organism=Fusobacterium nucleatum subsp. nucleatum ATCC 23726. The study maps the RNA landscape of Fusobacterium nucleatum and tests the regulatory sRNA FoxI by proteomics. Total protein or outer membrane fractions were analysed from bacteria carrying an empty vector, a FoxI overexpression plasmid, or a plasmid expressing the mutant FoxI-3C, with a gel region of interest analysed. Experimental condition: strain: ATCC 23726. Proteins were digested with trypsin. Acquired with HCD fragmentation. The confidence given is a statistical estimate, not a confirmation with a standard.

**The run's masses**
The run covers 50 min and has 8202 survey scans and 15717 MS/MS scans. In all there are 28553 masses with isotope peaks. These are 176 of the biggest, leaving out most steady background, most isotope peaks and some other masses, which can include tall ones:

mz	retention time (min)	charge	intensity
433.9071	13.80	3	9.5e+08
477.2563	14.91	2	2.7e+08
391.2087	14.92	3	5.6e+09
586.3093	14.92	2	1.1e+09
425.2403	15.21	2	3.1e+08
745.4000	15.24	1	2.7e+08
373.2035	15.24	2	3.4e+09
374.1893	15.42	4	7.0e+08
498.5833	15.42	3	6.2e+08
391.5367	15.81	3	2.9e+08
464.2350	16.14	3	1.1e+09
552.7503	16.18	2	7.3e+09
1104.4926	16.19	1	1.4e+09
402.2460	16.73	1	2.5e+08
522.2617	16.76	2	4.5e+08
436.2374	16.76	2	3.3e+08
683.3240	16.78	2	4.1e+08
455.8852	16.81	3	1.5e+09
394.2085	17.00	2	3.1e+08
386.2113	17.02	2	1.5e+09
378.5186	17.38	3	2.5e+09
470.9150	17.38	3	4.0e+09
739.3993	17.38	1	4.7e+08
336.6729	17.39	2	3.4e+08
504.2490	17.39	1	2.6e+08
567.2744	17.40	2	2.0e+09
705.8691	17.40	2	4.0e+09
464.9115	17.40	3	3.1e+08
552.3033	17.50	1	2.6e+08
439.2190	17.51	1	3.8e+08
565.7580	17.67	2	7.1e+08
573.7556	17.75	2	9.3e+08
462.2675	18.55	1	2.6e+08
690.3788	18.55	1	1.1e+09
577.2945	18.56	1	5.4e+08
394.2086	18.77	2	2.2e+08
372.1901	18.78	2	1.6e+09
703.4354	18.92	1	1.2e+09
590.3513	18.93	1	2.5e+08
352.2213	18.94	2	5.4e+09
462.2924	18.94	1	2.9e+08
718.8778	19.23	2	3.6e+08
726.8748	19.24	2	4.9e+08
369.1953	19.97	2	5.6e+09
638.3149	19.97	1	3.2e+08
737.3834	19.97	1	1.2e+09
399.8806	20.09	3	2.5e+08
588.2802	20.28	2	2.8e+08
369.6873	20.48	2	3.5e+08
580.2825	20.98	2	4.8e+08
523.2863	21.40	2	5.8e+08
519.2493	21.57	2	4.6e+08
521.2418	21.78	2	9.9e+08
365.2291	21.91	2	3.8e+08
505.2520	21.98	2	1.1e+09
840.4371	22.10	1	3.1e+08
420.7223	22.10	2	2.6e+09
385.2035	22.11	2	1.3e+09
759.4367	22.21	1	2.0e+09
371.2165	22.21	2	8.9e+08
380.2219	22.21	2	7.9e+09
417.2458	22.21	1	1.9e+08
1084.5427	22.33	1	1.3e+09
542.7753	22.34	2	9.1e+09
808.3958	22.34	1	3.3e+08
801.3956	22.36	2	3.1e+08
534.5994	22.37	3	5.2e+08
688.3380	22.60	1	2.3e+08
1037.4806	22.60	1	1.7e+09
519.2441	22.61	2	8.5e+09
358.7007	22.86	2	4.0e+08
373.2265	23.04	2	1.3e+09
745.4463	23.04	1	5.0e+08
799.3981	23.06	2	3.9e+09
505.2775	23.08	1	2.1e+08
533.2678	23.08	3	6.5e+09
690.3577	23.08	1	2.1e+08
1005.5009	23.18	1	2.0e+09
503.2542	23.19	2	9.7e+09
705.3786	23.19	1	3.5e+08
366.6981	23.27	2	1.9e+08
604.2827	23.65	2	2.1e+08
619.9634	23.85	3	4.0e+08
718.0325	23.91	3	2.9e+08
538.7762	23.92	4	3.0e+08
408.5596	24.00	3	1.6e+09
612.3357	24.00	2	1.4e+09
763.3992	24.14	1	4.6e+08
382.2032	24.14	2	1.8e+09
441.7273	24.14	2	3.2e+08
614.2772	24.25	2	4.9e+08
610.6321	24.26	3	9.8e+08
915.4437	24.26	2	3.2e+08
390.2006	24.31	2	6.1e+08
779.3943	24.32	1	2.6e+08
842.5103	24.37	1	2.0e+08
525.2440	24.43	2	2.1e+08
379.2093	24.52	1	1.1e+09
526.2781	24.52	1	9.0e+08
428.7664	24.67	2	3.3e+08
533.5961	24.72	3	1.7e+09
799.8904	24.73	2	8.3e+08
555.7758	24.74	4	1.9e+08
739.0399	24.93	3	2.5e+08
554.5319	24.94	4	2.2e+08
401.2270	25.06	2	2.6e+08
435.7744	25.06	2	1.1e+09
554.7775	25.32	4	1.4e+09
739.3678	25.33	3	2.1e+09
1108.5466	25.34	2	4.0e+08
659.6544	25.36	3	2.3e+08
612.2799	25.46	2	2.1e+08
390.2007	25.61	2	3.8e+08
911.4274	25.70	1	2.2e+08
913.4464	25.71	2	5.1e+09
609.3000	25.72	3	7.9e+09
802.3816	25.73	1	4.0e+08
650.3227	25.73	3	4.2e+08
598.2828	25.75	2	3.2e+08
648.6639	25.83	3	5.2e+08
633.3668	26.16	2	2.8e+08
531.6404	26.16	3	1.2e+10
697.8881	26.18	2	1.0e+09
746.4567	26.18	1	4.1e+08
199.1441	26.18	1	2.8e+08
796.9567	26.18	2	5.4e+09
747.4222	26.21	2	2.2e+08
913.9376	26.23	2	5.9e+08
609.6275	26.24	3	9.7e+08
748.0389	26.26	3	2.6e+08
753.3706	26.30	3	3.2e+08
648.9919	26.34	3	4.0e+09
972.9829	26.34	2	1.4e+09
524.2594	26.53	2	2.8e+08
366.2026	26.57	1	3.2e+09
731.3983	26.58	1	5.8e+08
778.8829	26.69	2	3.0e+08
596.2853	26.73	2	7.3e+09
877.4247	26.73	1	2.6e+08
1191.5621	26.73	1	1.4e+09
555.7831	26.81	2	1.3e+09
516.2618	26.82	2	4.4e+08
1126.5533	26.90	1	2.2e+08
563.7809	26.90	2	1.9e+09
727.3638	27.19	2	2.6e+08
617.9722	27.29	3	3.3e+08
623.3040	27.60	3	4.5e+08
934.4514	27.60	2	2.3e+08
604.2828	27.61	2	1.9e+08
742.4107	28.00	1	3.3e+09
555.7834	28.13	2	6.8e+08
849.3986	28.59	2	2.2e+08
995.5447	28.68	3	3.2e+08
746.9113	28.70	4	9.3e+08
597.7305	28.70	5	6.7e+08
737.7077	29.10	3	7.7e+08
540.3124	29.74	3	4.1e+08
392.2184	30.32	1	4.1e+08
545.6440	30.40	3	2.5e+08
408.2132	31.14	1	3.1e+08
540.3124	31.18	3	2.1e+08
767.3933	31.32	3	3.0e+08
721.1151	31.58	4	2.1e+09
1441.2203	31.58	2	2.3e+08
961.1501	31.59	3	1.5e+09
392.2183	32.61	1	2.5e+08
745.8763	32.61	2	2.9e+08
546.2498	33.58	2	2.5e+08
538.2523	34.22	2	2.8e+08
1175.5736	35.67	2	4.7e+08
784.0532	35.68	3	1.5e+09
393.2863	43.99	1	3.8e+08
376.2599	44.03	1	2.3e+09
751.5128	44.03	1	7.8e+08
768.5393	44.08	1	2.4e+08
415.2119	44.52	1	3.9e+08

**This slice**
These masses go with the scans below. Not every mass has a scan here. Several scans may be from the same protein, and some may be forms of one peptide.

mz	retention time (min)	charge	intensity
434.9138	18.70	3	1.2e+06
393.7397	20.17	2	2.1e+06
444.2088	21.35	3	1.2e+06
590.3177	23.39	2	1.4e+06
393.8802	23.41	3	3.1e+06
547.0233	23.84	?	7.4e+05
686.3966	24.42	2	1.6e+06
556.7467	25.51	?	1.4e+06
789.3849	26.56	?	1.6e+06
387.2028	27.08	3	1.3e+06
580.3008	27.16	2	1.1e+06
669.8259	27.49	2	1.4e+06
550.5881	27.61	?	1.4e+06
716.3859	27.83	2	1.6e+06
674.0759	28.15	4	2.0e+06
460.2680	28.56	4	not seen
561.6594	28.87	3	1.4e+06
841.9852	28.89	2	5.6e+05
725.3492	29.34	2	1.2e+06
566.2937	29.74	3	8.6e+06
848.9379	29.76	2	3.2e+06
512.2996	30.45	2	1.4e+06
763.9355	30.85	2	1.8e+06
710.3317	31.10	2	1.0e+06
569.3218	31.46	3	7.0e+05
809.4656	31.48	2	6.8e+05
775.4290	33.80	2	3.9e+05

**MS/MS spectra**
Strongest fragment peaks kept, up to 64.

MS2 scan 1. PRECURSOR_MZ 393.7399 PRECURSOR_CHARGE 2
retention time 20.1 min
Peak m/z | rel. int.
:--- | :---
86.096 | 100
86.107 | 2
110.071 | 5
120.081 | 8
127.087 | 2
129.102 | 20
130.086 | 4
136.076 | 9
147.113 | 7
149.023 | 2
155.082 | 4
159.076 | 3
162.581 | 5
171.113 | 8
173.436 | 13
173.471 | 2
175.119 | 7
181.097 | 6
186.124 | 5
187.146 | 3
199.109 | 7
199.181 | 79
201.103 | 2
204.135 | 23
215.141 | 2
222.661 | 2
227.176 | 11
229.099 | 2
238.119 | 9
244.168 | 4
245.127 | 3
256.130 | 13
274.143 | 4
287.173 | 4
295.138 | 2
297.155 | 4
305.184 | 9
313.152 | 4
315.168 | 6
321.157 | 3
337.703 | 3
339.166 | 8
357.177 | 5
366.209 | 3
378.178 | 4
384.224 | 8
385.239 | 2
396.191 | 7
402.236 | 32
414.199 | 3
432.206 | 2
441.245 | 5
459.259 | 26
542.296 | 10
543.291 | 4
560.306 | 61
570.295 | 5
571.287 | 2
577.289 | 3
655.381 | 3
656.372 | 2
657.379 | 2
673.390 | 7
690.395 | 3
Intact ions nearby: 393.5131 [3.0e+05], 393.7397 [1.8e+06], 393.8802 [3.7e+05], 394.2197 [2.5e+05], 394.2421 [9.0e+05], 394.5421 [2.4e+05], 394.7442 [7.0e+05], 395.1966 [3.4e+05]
Fragment ions:
mz,ion
147.113,y1
204.135,y2
305.184,y3
402.236,y4
459.259,y5
560.306,y6
673.390,y7
227.176,b2
129.102,y1-H2O
130.086,y1-NH3
186.124,y2-H2O
287.173,y3-H2O
384.224,y4-H2O
441.245,y5-H2O
542.296,y6-H2O
655.381,y7-H2O
656.372,y7-NH3
199.181,a2
127.087,internal GP-CO
155.082,internal GP
159.076,internal TG
171.113,internal PT-CO
181.097,internal PT-H2O
187.146,internal IT-CO
199.109,internal PT
215.141,internal IT
238.119,internal TGP-H2O
256.130,internal TGP
313.152,internal GPTG
357.177,internal TGPT
86.096,immonium L/I
Possible sequences:
1) LITGPTGK: 99%

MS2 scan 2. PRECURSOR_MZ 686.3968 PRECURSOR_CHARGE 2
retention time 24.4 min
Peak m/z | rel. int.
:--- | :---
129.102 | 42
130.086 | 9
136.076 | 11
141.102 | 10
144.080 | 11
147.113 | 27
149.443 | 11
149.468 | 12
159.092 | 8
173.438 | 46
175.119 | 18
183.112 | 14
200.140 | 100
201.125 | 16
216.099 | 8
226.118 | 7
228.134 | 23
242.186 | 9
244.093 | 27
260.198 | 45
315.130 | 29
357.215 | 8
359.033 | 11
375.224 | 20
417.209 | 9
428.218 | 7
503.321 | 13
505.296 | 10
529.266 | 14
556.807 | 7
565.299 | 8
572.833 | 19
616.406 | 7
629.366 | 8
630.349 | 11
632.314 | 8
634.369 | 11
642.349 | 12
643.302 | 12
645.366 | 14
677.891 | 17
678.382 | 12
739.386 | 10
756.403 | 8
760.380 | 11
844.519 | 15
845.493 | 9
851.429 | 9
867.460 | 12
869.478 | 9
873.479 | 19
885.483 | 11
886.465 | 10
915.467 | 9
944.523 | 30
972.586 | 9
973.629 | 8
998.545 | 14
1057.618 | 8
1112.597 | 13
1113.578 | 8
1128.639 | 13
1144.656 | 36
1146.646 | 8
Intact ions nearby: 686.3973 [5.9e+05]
Fragment ions:
mz,ion
147.113,y1
260.198,y2
375.224,y3
503.321,y4
616.406,y5
844.519,y7
1144.656,y10
572.833,y10(2+)
629.366,y11(2+)
228.134,b2
643.302,b6
756.403,b7
869.478,b8
1112.597,b10
556.807,b10(2+)
129.102,y1-H2O
130.086,y1-NH3
242.186,y2-H2O
357.215,y3-H2O
200.140,a2
677.891,precursor-NH3(2+)
Possible sequences:
1) NIGDKDIIKDLK: 99%

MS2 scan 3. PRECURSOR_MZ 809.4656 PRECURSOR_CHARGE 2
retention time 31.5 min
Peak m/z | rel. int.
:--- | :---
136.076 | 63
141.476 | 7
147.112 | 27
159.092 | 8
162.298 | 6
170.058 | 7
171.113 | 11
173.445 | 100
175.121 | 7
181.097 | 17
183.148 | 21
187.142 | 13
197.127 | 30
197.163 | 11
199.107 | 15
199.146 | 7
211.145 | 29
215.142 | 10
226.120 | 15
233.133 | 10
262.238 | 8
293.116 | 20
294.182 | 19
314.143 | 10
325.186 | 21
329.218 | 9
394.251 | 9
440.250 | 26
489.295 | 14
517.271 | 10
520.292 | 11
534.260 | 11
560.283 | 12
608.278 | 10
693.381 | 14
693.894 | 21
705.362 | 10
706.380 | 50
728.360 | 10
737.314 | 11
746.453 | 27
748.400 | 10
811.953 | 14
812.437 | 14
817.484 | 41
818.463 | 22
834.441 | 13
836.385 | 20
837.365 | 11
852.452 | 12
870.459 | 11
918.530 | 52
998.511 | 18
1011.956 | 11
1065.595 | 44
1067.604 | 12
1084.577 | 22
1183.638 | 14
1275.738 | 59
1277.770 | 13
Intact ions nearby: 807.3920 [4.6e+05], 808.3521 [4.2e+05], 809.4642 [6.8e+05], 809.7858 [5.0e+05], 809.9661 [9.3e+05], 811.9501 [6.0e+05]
Fragment ions:
mz,ion
147.112,y1
489.295,y5
817.484,y9
918.530,y10
1065.595,y11
1275.738,y13
215.142,b2
440.250,b4
693.381,y14-H2O(2+)
693.894,y14-NH3(2+)
197.127,b2-H2O
325.186,b3-H2O
998.511,b10-H2O
187.142,a2
Possible sequences:
1) LTQPLFTGGTITAGIK: 99%

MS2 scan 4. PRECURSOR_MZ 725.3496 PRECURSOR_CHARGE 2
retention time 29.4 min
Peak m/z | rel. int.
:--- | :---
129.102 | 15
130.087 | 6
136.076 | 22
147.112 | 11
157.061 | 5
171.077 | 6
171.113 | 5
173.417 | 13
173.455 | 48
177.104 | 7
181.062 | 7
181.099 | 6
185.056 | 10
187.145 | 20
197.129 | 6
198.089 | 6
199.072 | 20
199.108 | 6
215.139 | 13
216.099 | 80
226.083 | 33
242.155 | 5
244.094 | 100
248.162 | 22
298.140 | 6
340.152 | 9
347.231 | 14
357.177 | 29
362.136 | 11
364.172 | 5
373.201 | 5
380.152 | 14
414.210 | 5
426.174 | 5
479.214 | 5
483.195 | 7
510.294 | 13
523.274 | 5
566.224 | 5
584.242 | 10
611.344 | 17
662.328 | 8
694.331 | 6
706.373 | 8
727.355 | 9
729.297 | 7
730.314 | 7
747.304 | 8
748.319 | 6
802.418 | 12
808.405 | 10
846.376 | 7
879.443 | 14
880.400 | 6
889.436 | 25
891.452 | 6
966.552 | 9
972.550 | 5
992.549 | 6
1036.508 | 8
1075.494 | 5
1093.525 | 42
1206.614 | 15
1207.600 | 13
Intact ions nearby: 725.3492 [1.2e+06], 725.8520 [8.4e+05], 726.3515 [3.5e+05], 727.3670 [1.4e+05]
Fragment ions:
mz,ion
147.112,y1
248.162,y2
347.231,y3
510.294,y4
611.344,y5
889.436,y7
1036.508,y8
1093.525,y9
1206.614,y10
244.094,b2
357.177,b3
129.102,y1-H2O
130.087,y1-NH3
226.083,b2-H2O
340.152,b3-NH3
216.099,a2
171.113,internal IG
479.214,internal DTYV
136.076,immonium Y
Possible sequences:
1) NEIGFYDTYVTK: 99%

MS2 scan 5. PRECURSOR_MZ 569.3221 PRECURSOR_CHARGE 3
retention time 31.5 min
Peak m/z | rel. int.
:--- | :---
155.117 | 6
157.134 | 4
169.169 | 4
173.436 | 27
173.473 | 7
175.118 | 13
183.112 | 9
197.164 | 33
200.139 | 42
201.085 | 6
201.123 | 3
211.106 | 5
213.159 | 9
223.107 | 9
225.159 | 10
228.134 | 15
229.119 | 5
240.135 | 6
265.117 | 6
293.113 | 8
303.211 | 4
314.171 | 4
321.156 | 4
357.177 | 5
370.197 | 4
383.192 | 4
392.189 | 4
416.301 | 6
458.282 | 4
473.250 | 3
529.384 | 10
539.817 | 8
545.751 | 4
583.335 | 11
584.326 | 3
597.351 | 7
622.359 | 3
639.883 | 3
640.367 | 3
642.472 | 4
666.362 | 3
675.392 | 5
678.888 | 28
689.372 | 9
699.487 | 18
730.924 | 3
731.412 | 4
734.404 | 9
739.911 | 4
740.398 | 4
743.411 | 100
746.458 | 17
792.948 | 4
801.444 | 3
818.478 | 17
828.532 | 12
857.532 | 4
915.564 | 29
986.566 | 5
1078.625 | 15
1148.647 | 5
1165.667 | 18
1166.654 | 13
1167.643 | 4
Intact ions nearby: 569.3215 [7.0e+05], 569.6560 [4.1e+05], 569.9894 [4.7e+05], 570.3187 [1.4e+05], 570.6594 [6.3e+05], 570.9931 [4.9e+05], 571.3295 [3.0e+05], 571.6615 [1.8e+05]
Fragment ions:
mz,ion
175.118,y1
303.211,y2
416.301,y3
529.384,y4
642.472,y5
699.487,y6
828.532,y7
915.564,y8
458.282,y8(2+)
1078.625,y9
539.817,y9(2+)
1165.667,y10
583.335,y10(2+)
639.883,y11(2+)
675.392,y12(2+)
739.911,y13(2+)
228.134,b2
357.177,b3
1148.647,y10-NH3
731.412,y13-NH3(2+)
211.106,b2-NH3
200.139,a2
314.171,internal LEA
Possible sequences:
1) NLEALSYSEGILLKR: 99%

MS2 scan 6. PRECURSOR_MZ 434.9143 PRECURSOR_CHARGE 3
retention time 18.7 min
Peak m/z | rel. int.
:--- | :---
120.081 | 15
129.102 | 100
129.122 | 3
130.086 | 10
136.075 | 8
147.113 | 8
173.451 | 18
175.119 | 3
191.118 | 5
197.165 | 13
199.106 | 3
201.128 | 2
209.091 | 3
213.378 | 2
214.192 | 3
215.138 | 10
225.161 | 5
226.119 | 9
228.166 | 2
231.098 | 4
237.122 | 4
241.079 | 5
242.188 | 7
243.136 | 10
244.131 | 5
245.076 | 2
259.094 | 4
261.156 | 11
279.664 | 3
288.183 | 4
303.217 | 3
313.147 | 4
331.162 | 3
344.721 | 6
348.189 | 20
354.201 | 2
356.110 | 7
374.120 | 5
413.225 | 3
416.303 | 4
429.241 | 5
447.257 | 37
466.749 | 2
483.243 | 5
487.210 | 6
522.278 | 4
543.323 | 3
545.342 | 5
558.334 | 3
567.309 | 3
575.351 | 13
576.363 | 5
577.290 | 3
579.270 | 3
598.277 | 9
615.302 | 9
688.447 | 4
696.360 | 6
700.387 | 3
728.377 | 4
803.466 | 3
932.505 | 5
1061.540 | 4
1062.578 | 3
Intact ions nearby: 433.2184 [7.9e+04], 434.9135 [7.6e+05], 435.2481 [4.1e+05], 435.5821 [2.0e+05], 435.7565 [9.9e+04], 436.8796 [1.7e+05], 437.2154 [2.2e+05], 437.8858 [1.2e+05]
Fragment ions:
mz,ion
147.113,y1
261.156,y2
348.189,y3
447.257,y4
575.351,y5
288.183,y5(2+)
688.447,y6
344.721,y6(2+)
803.466,y7
932.505,y8
466.749,y8(2+)
1061.540,y9
242.188,b2
615.302,b5
728.377,b6
129.102,y1-H2O
130.086,y1-NH3
244.131,y2-NH3
331.162,y3-NH3
558.334,y5-NH3
279.664,y5-NH3(2+)
522.278,y9-H2O(2+)
225.161,b2-NH3
354.201,b3-NH3
483.243,b4-NH3
598.277,b5-NH3
214.192,a2
700.387,a6
429.241,precursor-NH3(3+)
215.138,internal IE-CO
231.098,internal EE-CO
243.136,internal IE
245.076,internal ED
259.094,internal EE
356.110,internal EED-H2O
374.120,internal EED
Possible sequences:
1) KIEEDLKVSNK: 99%

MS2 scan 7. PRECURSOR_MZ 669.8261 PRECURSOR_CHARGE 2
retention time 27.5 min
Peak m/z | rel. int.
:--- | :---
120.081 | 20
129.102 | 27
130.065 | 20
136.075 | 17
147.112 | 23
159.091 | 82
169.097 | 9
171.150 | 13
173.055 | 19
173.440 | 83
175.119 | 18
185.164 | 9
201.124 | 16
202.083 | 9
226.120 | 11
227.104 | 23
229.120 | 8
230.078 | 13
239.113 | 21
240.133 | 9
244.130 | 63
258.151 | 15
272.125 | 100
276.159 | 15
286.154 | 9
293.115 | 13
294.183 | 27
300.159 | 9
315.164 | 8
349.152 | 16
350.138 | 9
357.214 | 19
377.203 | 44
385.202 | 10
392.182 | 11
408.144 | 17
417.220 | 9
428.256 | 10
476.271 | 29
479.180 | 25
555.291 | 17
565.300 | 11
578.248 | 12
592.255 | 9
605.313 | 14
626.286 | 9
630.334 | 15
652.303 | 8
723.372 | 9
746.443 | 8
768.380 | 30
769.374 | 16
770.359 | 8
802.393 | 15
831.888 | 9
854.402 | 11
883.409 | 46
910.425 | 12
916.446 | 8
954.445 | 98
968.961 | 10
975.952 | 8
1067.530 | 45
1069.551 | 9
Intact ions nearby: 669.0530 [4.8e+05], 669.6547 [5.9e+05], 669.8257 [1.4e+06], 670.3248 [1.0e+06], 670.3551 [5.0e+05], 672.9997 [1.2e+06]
Fragment ions:
mz,ion
147.112,y1
276.159,y2
377.203,y3
476.271,y4
605.313,y5
768.380,y6
883.409,y7
954.445,y8
1067.530,y9
173.055,b2
272.125,b3
385.202,b4
129.102,y1-H2O
244.130,a3
357.214,a4
201.124,internal VT
229.120,internal EV
293.115,internal YE
350.138,internal ADY
392.182,internal YEV
479.180,internal ADYE
136.075,immonium Y
Possible sequences:
1) N[Deamidated]GVIADYEVTEK: 98%

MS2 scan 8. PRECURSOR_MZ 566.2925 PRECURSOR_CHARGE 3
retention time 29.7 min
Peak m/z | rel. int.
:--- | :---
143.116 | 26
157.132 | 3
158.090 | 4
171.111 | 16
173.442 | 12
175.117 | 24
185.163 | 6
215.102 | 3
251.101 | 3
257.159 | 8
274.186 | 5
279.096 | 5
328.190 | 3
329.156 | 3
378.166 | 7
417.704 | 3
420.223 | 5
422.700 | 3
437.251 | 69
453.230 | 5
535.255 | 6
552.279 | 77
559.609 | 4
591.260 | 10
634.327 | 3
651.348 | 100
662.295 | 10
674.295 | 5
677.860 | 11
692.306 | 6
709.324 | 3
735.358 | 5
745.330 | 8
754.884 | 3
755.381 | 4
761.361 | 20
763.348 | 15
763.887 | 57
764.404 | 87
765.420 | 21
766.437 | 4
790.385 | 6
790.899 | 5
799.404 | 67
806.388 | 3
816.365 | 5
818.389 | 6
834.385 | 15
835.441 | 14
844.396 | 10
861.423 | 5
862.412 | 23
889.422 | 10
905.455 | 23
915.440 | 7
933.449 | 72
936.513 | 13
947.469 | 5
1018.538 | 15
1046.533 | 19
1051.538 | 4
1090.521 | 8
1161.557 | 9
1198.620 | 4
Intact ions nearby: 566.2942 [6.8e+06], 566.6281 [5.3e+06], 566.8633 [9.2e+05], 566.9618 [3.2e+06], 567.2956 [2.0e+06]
Fragment ions:
mz,ion
175.117,y1
274.186,y2
437.251,y3
552.279,y4
651.348,y5
936.513,y8
1051.538,y9
1198.620,y10
677.860,y11(2+)
735.358,y12(2+)
763.887,y13(2+)
799.404,y14(2+)
171.111,b2
761.361,b7
862.412,b8
933.449,b9
1046.533,b10
158.090,y1-NH3
257.159,y2-NH3
420.223,y3-NH3
535.255,y4-NH3
634.327,y5-NH3
754.884,y13-H2O(2+)
755.381,y13-NH3(2+)
790.385,y14-H2O(2+)
790.899,y14-NH3(2+)
844.396,b8-H2O
422.700,b8-H2O(2+)
915.440,b9-H2O
143.116,a2
905.455,a9
1018.538,a10
215.102,internal VD
251.101,internal DY-CO
279.096,internal DY
328.190,internal IVD
329.156,internal GDR
378.166,internal VDY
Possible sequences:
1) VAGDRFDTAIVDYVR: 99%

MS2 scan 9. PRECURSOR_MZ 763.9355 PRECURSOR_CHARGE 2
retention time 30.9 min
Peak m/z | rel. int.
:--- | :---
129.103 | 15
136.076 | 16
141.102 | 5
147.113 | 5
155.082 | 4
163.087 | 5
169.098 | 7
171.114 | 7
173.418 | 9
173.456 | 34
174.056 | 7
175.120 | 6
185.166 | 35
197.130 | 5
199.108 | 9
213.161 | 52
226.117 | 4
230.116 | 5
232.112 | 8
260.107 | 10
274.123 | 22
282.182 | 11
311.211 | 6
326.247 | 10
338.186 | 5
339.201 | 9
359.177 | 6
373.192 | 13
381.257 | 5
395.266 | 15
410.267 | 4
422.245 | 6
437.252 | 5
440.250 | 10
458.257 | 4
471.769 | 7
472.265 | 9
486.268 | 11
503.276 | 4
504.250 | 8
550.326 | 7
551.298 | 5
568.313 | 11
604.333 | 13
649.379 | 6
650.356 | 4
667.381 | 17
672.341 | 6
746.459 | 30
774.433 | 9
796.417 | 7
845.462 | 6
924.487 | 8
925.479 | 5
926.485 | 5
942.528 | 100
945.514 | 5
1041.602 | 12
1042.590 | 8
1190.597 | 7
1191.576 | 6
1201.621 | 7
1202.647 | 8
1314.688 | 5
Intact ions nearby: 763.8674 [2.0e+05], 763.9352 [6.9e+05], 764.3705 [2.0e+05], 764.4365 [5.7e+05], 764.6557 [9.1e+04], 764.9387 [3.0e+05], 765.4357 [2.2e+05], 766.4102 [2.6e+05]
Fragment ions:
mz,ion
147.113,y1
503.276,y4
604.333,y5
774.433,y7
845.462,y8
942.528,y9
471.769,y9(2+)
1041.602,y10
1201.621,y11
1314.688,y12
213.161,b2
326.247,b3
486.268,b4
129.103,y1-H2O
185.166,a2
226.117,internal PAG
339.201,internal PAGI
373.192,internal IC[Carbamidomethyl]V
440.250,internal PAGIT
568.313,internal PAGITQ
Possible sequences:
1) VIIC[Carbamidomethyl]VPAGITQVEK: 99%

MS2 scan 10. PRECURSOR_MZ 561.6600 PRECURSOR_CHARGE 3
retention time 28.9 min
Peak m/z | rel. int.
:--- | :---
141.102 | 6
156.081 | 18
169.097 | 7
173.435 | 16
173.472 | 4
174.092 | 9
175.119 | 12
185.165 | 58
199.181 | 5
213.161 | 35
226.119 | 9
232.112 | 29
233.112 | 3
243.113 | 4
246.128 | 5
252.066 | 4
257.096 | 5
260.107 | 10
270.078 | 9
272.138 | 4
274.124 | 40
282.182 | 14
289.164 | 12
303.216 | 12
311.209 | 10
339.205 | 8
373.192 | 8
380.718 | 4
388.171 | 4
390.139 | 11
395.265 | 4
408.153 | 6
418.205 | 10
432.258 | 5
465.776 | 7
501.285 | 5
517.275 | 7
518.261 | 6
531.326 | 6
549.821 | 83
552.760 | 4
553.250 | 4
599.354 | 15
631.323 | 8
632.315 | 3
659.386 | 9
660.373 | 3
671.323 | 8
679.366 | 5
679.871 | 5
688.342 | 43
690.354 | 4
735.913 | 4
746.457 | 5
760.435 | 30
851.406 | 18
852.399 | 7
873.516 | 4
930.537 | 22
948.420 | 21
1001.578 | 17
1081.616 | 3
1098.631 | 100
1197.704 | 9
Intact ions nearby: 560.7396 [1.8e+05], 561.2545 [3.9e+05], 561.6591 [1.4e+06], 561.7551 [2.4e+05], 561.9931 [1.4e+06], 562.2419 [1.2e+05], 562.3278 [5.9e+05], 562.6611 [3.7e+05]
Relative to scan 9, this peptide measures about 156.10 Da heavier. Recurring here: scan 9's b2. Moved by the same mass: that scan's y1 to 303.216 (y2 here), y4 to 659.386 (y5 here), y5 to 760.435 (y6 here), y7 to 930.537 (y8 here), y8 to 1001.578 (y9 here).
Fragment ions:
mz,ion
175.119,y1
303.216,y2
432.258,y3
531.326,y4
659.386,y5
760.435,y6
380.718,y6(2+)
873.516,y7
930.537,y8
465.776,y8(2+)
1001.578,y9
1098.631,y10
549.821,y10(2+)
1197.704,y11
599.354,y11(2+)
679.366,y12(2+)
735.913,y13(2+)
213.161,b2
1081.616,y10-NH3
185.165,a2
141.102,internal PA-CO
169.097,internal PA
226.119,internal PAG
232.112,internal C[Carbamidomethyl]V-CO
246.128,internal IC[Carbamidomethyl]-CO
260.107,internal C[Carbamidomethyl]V
274.124,internal IC[Carbamidomethyl]
339.205,internal PAGI
373.192,internal IC[Carbamidomethyl]V
679.871,y12(2+)+i
Possible sequences:
1) VIIC[Carbamidomethyl]VPAGITQVEKR: 99%

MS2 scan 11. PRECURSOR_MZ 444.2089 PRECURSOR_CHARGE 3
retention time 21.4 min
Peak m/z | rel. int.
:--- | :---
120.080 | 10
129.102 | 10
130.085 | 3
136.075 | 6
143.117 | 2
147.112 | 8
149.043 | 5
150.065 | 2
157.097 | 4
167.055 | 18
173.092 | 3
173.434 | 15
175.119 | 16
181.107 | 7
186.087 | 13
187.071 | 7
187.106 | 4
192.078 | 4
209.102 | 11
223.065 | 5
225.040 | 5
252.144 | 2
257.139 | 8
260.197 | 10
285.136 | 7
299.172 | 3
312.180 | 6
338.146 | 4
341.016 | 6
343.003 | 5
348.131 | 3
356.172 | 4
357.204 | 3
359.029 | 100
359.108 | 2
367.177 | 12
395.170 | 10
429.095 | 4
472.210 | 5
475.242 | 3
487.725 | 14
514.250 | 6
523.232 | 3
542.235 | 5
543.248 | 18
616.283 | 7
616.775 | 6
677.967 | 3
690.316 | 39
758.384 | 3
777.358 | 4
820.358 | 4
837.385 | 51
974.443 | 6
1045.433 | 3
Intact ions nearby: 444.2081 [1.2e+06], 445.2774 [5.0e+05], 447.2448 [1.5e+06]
Fragment ions:
mz,ion
175.119,y1
312.180,y2
472.210,y3
543.248,y4
690.316,y5
837.385,y6
974.443,y7
487.725,y7(2+)
616.283,y10(2+)
157.097,b2
820.358,y6-NH3
129.102,a2
338.146,internal EAH
356.172,internal AHF
395.170,internal GEAH
120.080,immonium F
Possible sequences:
1) VGEAHFFAC[Carbamidomethyl]HR: 99%

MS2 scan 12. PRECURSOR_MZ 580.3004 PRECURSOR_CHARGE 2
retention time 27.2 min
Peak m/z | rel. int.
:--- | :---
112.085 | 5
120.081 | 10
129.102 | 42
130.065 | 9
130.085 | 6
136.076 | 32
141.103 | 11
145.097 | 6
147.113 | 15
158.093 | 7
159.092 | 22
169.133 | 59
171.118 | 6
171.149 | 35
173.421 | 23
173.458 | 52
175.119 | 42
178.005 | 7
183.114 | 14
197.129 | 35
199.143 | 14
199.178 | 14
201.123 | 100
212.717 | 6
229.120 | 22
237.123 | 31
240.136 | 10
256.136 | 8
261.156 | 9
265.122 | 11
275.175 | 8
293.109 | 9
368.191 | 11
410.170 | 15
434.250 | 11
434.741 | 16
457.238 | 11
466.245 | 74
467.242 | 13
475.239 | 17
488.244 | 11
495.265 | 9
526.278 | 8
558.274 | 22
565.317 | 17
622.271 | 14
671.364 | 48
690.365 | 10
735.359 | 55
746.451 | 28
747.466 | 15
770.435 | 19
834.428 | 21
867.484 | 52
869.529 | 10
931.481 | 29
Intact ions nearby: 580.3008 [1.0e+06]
Fragment ions:
mz,ion
175.119,y1
475.239,y3
622.271,y4
735.359,y5
834.428,y6
931.481,y7
466.245,y7(2+)
229.120,b2
158.093,y1-NH3
558.274,y4-CH4SO
671.364,y5-CH4SO
770.435,y6-CH4SO
867.484,y7-CH4SO
201.123,a2
136.076,immonium Y
Possible sequences:
1) DLPVLM[Oxidation]YHR: 98%

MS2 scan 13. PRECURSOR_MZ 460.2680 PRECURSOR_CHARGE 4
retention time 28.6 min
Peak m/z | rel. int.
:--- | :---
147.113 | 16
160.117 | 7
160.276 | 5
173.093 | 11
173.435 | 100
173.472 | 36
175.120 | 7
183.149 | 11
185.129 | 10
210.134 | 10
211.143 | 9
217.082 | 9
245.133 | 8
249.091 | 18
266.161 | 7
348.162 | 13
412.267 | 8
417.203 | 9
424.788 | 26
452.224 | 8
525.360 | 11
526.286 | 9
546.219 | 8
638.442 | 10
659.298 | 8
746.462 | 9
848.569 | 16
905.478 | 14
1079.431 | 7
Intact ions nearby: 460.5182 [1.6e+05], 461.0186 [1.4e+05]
Fragment ions:
mz,ion
147.113,y1
412.267,y3
525.360,y4
638.442,y5
848.569,y7
424.788,y7(2+)
249.091,b2
348.162,b3
546.219,b5-H2O
659.298,b6-H2O
Possible sequences:
1) M[Oxidation]TVSEIIAEPLIIHKK: 90%

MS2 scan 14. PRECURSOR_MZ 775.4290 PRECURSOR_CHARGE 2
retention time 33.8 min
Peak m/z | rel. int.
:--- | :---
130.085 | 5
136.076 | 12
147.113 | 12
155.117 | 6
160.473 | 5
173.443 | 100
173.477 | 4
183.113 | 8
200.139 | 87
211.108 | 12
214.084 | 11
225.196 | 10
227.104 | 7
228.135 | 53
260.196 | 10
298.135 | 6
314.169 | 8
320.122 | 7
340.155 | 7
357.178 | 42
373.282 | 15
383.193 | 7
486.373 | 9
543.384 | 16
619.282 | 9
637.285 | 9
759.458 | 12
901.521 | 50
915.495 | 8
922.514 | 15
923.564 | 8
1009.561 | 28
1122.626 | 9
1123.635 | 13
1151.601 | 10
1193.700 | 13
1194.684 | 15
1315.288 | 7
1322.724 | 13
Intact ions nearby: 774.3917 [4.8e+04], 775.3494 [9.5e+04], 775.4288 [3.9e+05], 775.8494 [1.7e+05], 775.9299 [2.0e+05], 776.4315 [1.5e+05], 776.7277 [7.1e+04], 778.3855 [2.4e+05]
Compared with scan 5, this peptide measures about 156.10 Da lighter. The peaks in common include scan 5's b2 and b3. Shifted by that mass: that scan's y2 to 147.113 (y1 here), y3 to 260.196 (y2 here), y4 to 373.282 (y3 here), y5 to 486.373 (y4 here), y6 to 543.384 (y5 here).
Fragment ions:
mz,ion
147.113,y1
260.196,y2
373.282,y3
486.373,y4
543.384,y5
759.458,y7
922.514,y8
1009.561,y9
1122.626,y10
1193.700,y11
1322.724,y12
228.135,b2
357.178,b3
130.085,y1-NH3
211.108,b2-NH3
340.155,b3-NH3
200.139,a2
136.076,immonium Y
1123.635,y10+i
Possible sequences:
1) NLEALSYSEGILLK: 99%

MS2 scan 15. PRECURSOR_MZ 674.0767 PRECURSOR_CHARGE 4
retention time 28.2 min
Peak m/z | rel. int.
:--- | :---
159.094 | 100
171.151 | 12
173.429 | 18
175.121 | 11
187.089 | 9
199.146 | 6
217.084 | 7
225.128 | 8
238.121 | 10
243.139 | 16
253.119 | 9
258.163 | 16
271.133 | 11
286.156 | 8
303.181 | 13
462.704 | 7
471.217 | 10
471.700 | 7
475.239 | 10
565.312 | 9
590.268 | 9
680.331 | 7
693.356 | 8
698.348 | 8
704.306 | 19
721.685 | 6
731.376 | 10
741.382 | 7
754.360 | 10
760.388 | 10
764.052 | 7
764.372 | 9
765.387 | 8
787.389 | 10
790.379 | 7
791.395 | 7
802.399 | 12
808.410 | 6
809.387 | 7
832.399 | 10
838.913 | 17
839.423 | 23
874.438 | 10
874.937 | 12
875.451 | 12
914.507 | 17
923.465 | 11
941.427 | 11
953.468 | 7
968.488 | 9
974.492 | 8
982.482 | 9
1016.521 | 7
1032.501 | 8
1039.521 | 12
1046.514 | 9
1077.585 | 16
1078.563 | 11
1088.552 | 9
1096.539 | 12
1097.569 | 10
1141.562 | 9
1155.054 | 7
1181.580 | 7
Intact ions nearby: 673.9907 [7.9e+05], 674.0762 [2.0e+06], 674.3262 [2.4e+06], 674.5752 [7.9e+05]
Fragment ions: -
Possible sequences: unknown

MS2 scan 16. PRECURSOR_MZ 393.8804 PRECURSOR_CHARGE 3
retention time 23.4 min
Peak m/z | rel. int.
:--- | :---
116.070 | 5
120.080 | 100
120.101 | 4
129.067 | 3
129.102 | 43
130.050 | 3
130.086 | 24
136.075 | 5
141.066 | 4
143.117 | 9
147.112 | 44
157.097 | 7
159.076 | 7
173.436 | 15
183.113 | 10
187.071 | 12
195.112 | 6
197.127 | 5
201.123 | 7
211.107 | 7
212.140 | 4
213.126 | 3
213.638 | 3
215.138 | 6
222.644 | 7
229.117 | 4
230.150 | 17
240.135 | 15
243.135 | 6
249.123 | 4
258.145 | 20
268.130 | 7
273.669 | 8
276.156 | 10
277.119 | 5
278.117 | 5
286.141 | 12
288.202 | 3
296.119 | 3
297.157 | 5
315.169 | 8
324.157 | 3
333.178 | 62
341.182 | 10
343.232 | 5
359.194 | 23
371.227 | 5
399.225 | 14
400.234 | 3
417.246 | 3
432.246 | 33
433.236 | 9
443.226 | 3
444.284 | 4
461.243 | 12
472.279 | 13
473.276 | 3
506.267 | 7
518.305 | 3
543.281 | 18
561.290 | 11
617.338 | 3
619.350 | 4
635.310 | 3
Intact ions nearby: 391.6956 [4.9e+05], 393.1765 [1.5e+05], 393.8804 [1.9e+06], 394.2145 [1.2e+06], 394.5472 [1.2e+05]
Fragment ions:
mz,ion
147.112,y1
276.156,y2
333.178,y3
432.246,y4
561.290,y5
230.150,b2
359.194,b3
472.279,b4
619.350,b5
129.102,y1-H2O
130.086,y1-NH3
258.145,y2-H2O
315.169,y3-H2O
543.281,y5-H2O
212.140,b2-H2O
213.126,b2-NH3
341.182,b3-H2O
444.284,a4
157.097,internal VG
159.076,internal GE-CO
187.071,internal GE
201.123,internal EV-CO
211.107,internal EV-H2O
215.138,internal EI-CO
229.117,internal EV
243.135,internal EI
249.123,internal FE-CO
268.130,internal EVG-H2O
277.119,internal FE
286.141,internal EVG
120.080,immonium F
Possible sequences:
1) TKEIFEVGEK: 99%

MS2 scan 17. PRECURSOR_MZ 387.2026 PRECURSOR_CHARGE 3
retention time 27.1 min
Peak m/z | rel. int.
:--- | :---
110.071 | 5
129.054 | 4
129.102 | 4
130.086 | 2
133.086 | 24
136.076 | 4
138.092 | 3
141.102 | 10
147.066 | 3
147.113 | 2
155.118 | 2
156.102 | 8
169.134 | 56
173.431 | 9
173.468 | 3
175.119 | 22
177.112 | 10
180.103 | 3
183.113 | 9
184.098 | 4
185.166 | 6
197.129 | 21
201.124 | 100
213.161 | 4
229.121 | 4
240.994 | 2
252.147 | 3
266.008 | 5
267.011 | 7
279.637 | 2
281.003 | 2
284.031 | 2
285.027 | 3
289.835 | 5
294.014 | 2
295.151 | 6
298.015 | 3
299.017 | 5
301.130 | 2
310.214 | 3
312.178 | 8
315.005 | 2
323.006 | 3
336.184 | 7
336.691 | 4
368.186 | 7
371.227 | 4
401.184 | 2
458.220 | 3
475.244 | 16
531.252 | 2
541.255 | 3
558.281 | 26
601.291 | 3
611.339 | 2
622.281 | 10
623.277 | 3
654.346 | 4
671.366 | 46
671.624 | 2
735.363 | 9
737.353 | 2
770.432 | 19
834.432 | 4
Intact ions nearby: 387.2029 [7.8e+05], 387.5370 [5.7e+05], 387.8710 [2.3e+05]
The same neutral mass as scan 12, in a different charge state and at about the same time. The peaks in common include that scan's b2, y1, y3, y4, y5 and y6.
Fragment ions:
mz,ion
175.119,y1
312.178,y2
475.244,y3
622.281,y4
735.363,y5
368.186,y5(2+)
834.432,y6
229.121,b2
295.151,y2-NH3
458.220,y3-NH3
558.281,y4-CH4SO
671.366,y5-CH4SO
336.184,y5-CH4SO(2+)
770.432,y6-CH4SO
201.124,a2
310.214,internal LPV
110.071,immonium H
136.076,immonium Y
Possible sequences:
1) DLPVLM[Oxidation]YHR: 98%

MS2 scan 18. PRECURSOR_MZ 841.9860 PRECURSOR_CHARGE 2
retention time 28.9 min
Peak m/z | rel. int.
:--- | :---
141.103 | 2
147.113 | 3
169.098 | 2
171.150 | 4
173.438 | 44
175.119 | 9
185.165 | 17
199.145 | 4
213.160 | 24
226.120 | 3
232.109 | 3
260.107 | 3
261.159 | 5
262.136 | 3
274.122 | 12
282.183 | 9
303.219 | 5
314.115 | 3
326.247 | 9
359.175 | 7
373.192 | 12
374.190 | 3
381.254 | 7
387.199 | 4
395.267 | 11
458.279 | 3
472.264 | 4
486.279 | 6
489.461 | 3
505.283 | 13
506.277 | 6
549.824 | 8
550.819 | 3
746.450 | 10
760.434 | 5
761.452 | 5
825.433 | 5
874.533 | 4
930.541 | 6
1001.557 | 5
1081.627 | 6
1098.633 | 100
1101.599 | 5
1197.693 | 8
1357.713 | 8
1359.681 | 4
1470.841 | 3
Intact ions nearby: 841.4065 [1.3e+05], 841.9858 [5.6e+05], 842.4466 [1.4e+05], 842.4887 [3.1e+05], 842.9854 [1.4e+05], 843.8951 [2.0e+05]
Same neutral mass as scan 10, at another charge and at about the same time. Shared peaks include scan 10's y1, y2, y6, y8, y9, y10, y10(2+) and y11.
Fragment ions:
mz,ion
175.119,y1
303.219,y2
760.434,y6
930.541,y8
1001.557,y9
1098.633,y10
549.824,y10(2+)
1197.693,y11
1357.713,y12
213.160,b2
326.247,b3
486.279,b4
185.165,a2
458.279,a4
141.103,internal PA-CO
169.098,internal PA
226.120,internal PAG
260.107,internal C[Carbamidomethyl]V
274.122,internal IC[Carbamidomethyl]
373.192,internal IC[Carbamidomethyl]V
Possible sequences:
1) VIIC[Carbamidomethyl]VPAGITQVEKR: 99%

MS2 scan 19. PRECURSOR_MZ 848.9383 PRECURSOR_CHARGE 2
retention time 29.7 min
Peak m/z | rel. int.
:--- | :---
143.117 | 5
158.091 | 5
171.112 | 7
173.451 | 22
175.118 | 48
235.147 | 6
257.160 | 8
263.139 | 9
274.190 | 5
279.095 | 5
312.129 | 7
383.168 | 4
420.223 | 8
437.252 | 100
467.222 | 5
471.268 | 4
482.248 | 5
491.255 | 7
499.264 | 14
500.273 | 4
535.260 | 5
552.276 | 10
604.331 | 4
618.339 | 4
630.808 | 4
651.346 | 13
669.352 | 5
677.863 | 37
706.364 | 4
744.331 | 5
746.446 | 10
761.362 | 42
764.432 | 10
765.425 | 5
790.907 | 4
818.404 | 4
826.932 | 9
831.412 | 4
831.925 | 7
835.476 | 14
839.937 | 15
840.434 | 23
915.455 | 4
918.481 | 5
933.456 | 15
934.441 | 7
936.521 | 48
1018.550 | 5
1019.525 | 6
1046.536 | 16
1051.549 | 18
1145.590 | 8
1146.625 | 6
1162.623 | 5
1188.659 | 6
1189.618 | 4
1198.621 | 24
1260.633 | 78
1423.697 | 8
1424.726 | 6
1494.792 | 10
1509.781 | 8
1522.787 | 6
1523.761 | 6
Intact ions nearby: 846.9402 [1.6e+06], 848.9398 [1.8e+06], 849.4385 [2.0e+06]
The same neutral mass as scan 8, at another charge and at about the same time. Shared peaks include that scan's y2, y3, y4, y5, y8, y9, y10 and y11(2+).
Fragment ions:
mz,ion
175.118,y1
274.190,y2
437.252,y3
552.276,y4
651.346,y5
764.432,y6
835.476,y7
936.521,y8
1051.549,y9
1198.621,y10
677.863,y11(2+)
171.112,b2
499.264,b5
761.362,b7
933.456,b9
467.222,b9(2+)
1046.536,b10
1145.590,b11
1260.633,b12
630.808,b12(2+)
1423.697,b13
1522.787,b14
158.091,y1-NH3
257.160,y2-NH3
420.223,y3-NH3
535.260,y4-NH3
669.352,y11-NH3(2+)
790.907,y14-NH3(2+)
744.331,b7-NH3
915.455,b9-H2O
143.117,a2
471.268,a5
839.937,precursor-H2O(2+)
840.434,precursor-NH3(2+)
235.147,internal YV-CO
263.139,internal YV
491.255,internal IVDY
Possible sequences:
1) VAGDRFDTAIVDYVR: 99%

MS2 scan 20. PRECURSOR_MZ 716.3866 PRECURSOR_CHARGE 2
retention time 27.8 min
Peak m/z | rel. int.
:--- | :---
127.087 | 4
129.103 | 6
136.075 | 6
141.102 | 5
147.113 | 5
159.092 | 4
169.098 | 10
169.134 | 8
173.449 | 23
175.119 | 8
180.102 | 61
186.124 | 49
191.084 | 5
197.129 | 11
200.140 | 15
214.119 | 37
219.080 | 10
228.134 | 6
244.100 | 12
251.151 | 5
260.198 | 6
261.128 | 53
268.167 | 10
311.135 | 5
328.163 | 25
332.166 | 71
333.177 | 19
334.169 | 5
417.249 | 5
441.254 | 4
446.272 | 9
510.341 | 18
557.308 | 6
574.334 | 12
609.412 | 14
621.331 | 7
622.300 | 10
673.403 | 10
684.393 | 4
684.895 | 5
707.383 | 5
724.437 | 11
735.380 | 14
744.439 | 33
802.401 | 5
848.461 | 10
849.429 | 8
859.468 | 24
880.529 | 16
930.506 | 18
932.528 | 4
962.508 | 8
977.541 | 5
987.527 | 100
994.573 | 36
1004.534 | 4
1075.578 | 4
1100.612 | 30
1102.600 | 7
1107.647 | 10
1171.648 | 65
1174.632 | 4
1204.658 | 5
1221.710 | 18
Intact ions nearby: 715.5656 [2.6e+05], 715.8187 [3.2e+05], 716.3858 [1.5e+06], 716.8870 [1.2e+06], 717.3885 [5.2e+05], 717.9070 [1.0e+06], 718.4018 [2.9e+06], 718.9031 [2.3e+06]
Fragment ions:
mz,ion
175.119,y1
446.272,y4
574.334,y5
673.403,y6
744.439,y7
859.468,y8
930.506,y9
987.527,y10
1100.612,y11
1171.648,y12
261.128,b2
332.166,b3
557.308,y5-NH3
197.129,b2-CH4SO
268.167,b3-CH4SO
684.393,precursor-CH4SO(2+)
707.383,precursor-H2O(2+)
191.084,internal M[Oxidation]A-CO
200.140,internal VQ-CO
219.080,internal M[Oxidation]A
228.134,internal VQ
684.895,precursor-CH4SO(2+)+i
Possible sequences:
1) IM[Oxidation]ALGADAVQLGTR: 99%

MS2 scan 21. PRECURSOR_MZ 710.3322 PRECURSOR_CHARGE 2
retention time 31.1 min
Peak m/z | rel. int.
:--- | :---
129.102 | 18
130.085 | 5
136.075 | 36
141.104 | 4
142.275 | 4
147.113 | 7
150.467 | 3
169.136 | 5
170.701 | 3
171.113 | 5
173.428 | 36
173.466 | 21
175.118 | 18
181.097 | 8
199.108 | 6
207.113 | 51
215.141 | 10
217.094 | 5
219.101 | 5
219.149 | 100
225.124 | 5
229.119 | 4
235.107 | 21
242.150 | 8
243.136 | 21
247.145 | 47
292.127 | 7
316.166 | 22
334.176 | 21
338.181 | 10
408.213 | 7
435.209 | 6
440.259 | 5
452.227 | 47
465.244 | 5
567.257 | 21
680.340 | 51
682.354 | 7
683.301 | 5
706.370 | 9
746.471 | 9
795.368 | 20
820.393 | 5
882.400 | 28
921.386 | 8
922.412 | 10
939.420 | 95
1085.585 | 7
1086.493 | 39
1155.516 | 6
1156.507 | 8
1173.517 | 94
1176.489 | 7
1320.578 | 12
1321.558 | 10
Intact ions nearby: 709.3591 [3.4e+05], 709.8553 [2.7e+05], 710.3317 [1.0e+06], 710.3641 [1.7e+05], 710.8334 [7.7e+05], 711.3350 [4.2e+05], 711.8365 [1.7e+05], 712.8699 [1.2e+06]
Fragment ions:
mz,ion
175.118,y1
338.181,y2
452.227,y3
567.257,y4
680.340,y5
795.368,y6
882.400,y7
939.420,y8
1086.493,y9
1173.517,y10
1320.578,y11
247.145,b2
334.176,b3
1155.516,y10-H2O
1156.507,y10-NH3
316.166,b3-H2O
219.149,a2
207.113,internal FS-CO
229.119,internal DL
235.107,internal FS
292.127,internal SFG
136.075,immonium Y
Possible sequences:
1) VFSFGSDLDNYR: 99%

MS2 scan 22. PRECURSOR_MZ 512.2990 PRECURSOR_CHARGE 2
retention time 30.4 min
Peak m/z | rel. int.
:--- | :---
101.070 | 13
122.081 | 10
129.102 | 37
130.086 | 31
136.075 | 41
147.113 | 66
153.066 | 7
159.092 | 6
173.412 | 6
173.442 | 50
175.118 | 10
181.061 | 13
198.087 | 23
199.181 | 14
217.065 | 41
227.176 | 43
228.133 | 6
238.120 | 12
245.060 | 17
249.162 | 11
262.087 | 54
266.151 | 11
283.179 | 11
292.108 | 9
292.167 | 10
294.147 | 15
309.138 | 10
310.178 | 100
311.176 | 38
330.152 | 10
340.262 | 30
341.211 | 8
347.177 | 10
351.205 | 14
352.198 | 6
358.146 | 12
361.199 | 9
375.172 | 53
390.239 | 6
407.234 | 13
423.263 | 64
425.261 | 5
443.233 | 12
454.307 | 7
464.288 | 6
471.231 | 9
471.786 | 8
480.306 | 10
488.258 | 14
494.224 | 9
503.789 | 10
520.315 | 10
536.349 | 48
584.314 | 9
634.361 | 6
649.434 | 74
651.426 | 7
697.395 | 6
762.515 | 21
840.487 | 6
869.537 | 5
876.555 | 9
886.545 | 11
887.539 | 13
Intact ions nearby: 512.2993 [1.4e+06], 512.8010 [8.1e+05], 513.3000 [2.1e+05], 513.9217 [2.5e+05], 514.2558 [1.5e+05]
Fragment ions:
mz,ion
147.113,y1
310.178,y2
423.263,y3
536.349,y4
649.434,y5
762.515,y6
876.555,y7
262.087,b2
375.172,b3
488.258,b4
129.102,y1-H2O
130.086,y1-NH3
292.167,y2-H2O
198.087,b2-CH4SO
245.060,b2-NH3
358.146,b3-NH3
471.231,b4-NH3
584.314,b5-NH3
697.395,b6-NH3
347.177,a3
480.306,precursor-CH4SO(2+)
503.789,precursor-NH3(2+)
199.181,internal IL-CO
227.176,internal IL
340.262,internal ILI
390.239,internal ILY
454.307,internal NILI
136.075,immonium Y
Possible sequences:
1) M[Oxidation]NILILYK: 99%

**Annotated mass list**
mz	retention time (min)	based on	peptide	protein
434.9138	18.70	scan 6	KIEEDLKVSNK	Polysaccharide deacetylase (D5RBH1)
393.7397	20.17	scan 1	LITGPTGK	oppD2
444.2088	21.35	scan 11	VGEAHFFAC[Carbamidomethyl]HR	oppF4
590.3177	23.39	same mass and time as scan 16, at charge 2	TKEIFEVGEK	ppx
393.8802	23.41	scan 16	TKEIFEVGEK	ppx
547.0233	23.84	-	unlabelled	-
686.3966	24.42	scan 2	NIGDKDIIKDLK	Polysaccharide deacetylase (D5RBH1)
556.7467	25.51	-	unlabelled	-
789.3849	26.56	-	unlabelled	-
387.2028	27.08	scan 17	DLPVLM[Oxidation]YHR	Polysaccharide deacetylase (D5RBH1)
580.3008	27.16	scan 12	DLPVLM[Oxidation]YHR	Polysaccharide deacetylase (D5RBH1)
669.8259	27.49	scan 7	N[Deamidated]GVIADYEVTEK	ppx
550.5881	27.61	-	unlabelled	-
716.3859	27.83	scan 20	IM[Oxidation]ALGADAVQLGTR	Oxidoreductase, 2-nitropropane dioxygenase family protein (D5RAS2)
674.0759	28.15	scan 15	unlabelled	-
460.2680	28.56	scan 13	M[Oxidation]TVSEIIAEPLIIHKK	oppF4
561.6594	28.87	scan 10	VIIC[Carbamidomethyl]VPAGITQVEKR	ppx
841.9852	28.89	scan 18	VIIC[Carbamidomethyl]VPAGITQVEKR	ppx
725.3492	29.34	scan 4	NEIGFYDTYVTK	Polysaccharide deacetylase (D5RBH1)
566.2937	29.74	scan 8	VAGDRFDTAIVDYVR	ppx
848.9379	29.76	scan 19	VAGDRFDTAIVDYVR	ppx
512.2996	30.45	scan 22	M[Oxidation]NILILYK	Polysaccharide deacetylase (D5RBH1)
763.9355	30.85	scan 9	VIIC[Carbamidomethyl]VPAGITQVEK	ppx
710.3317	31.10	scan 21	VFSFGSDLDNYR	tolC
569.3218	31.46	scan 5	NLEALSYSEGILLKR	tolC
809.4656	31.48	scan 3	LTQPLFTGGTITAGIK	tolC
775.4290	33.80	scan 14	NLEALSYSEGILLK	tolC

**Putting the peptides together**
- Scans 2, 4, 6, 12, 17 and 22: 5 peptides of Polysaccharide deacetylase (HMPREF0397_0556, D5RBH1). These scans cover residues 1-20, 97-105, 111-122 and 249-259 of its 360 residues.
- Scans 3, 5, 14 and 21: 4 peptides of Outer membrane efflux protein (tolC, D5REV9). These scans cover residues 97-112, 149-163 and 310-321 of its 423 residues.
- Scans 7, 8, 9, 10, 16, 18 and 19: 5 peptides of Cell shape-determining protein MreB (ppx, D5RDX3). These scans cover residues 54-63, 83-94, 114-128 and 193-207 of its 354 residues.
- Scans 11 and 13: 2 peptides of ABC transporter, ATP-binding protein (oppF4, D5RBU9). These scans cover residues 103-118 and 304-314 of its 324 residues.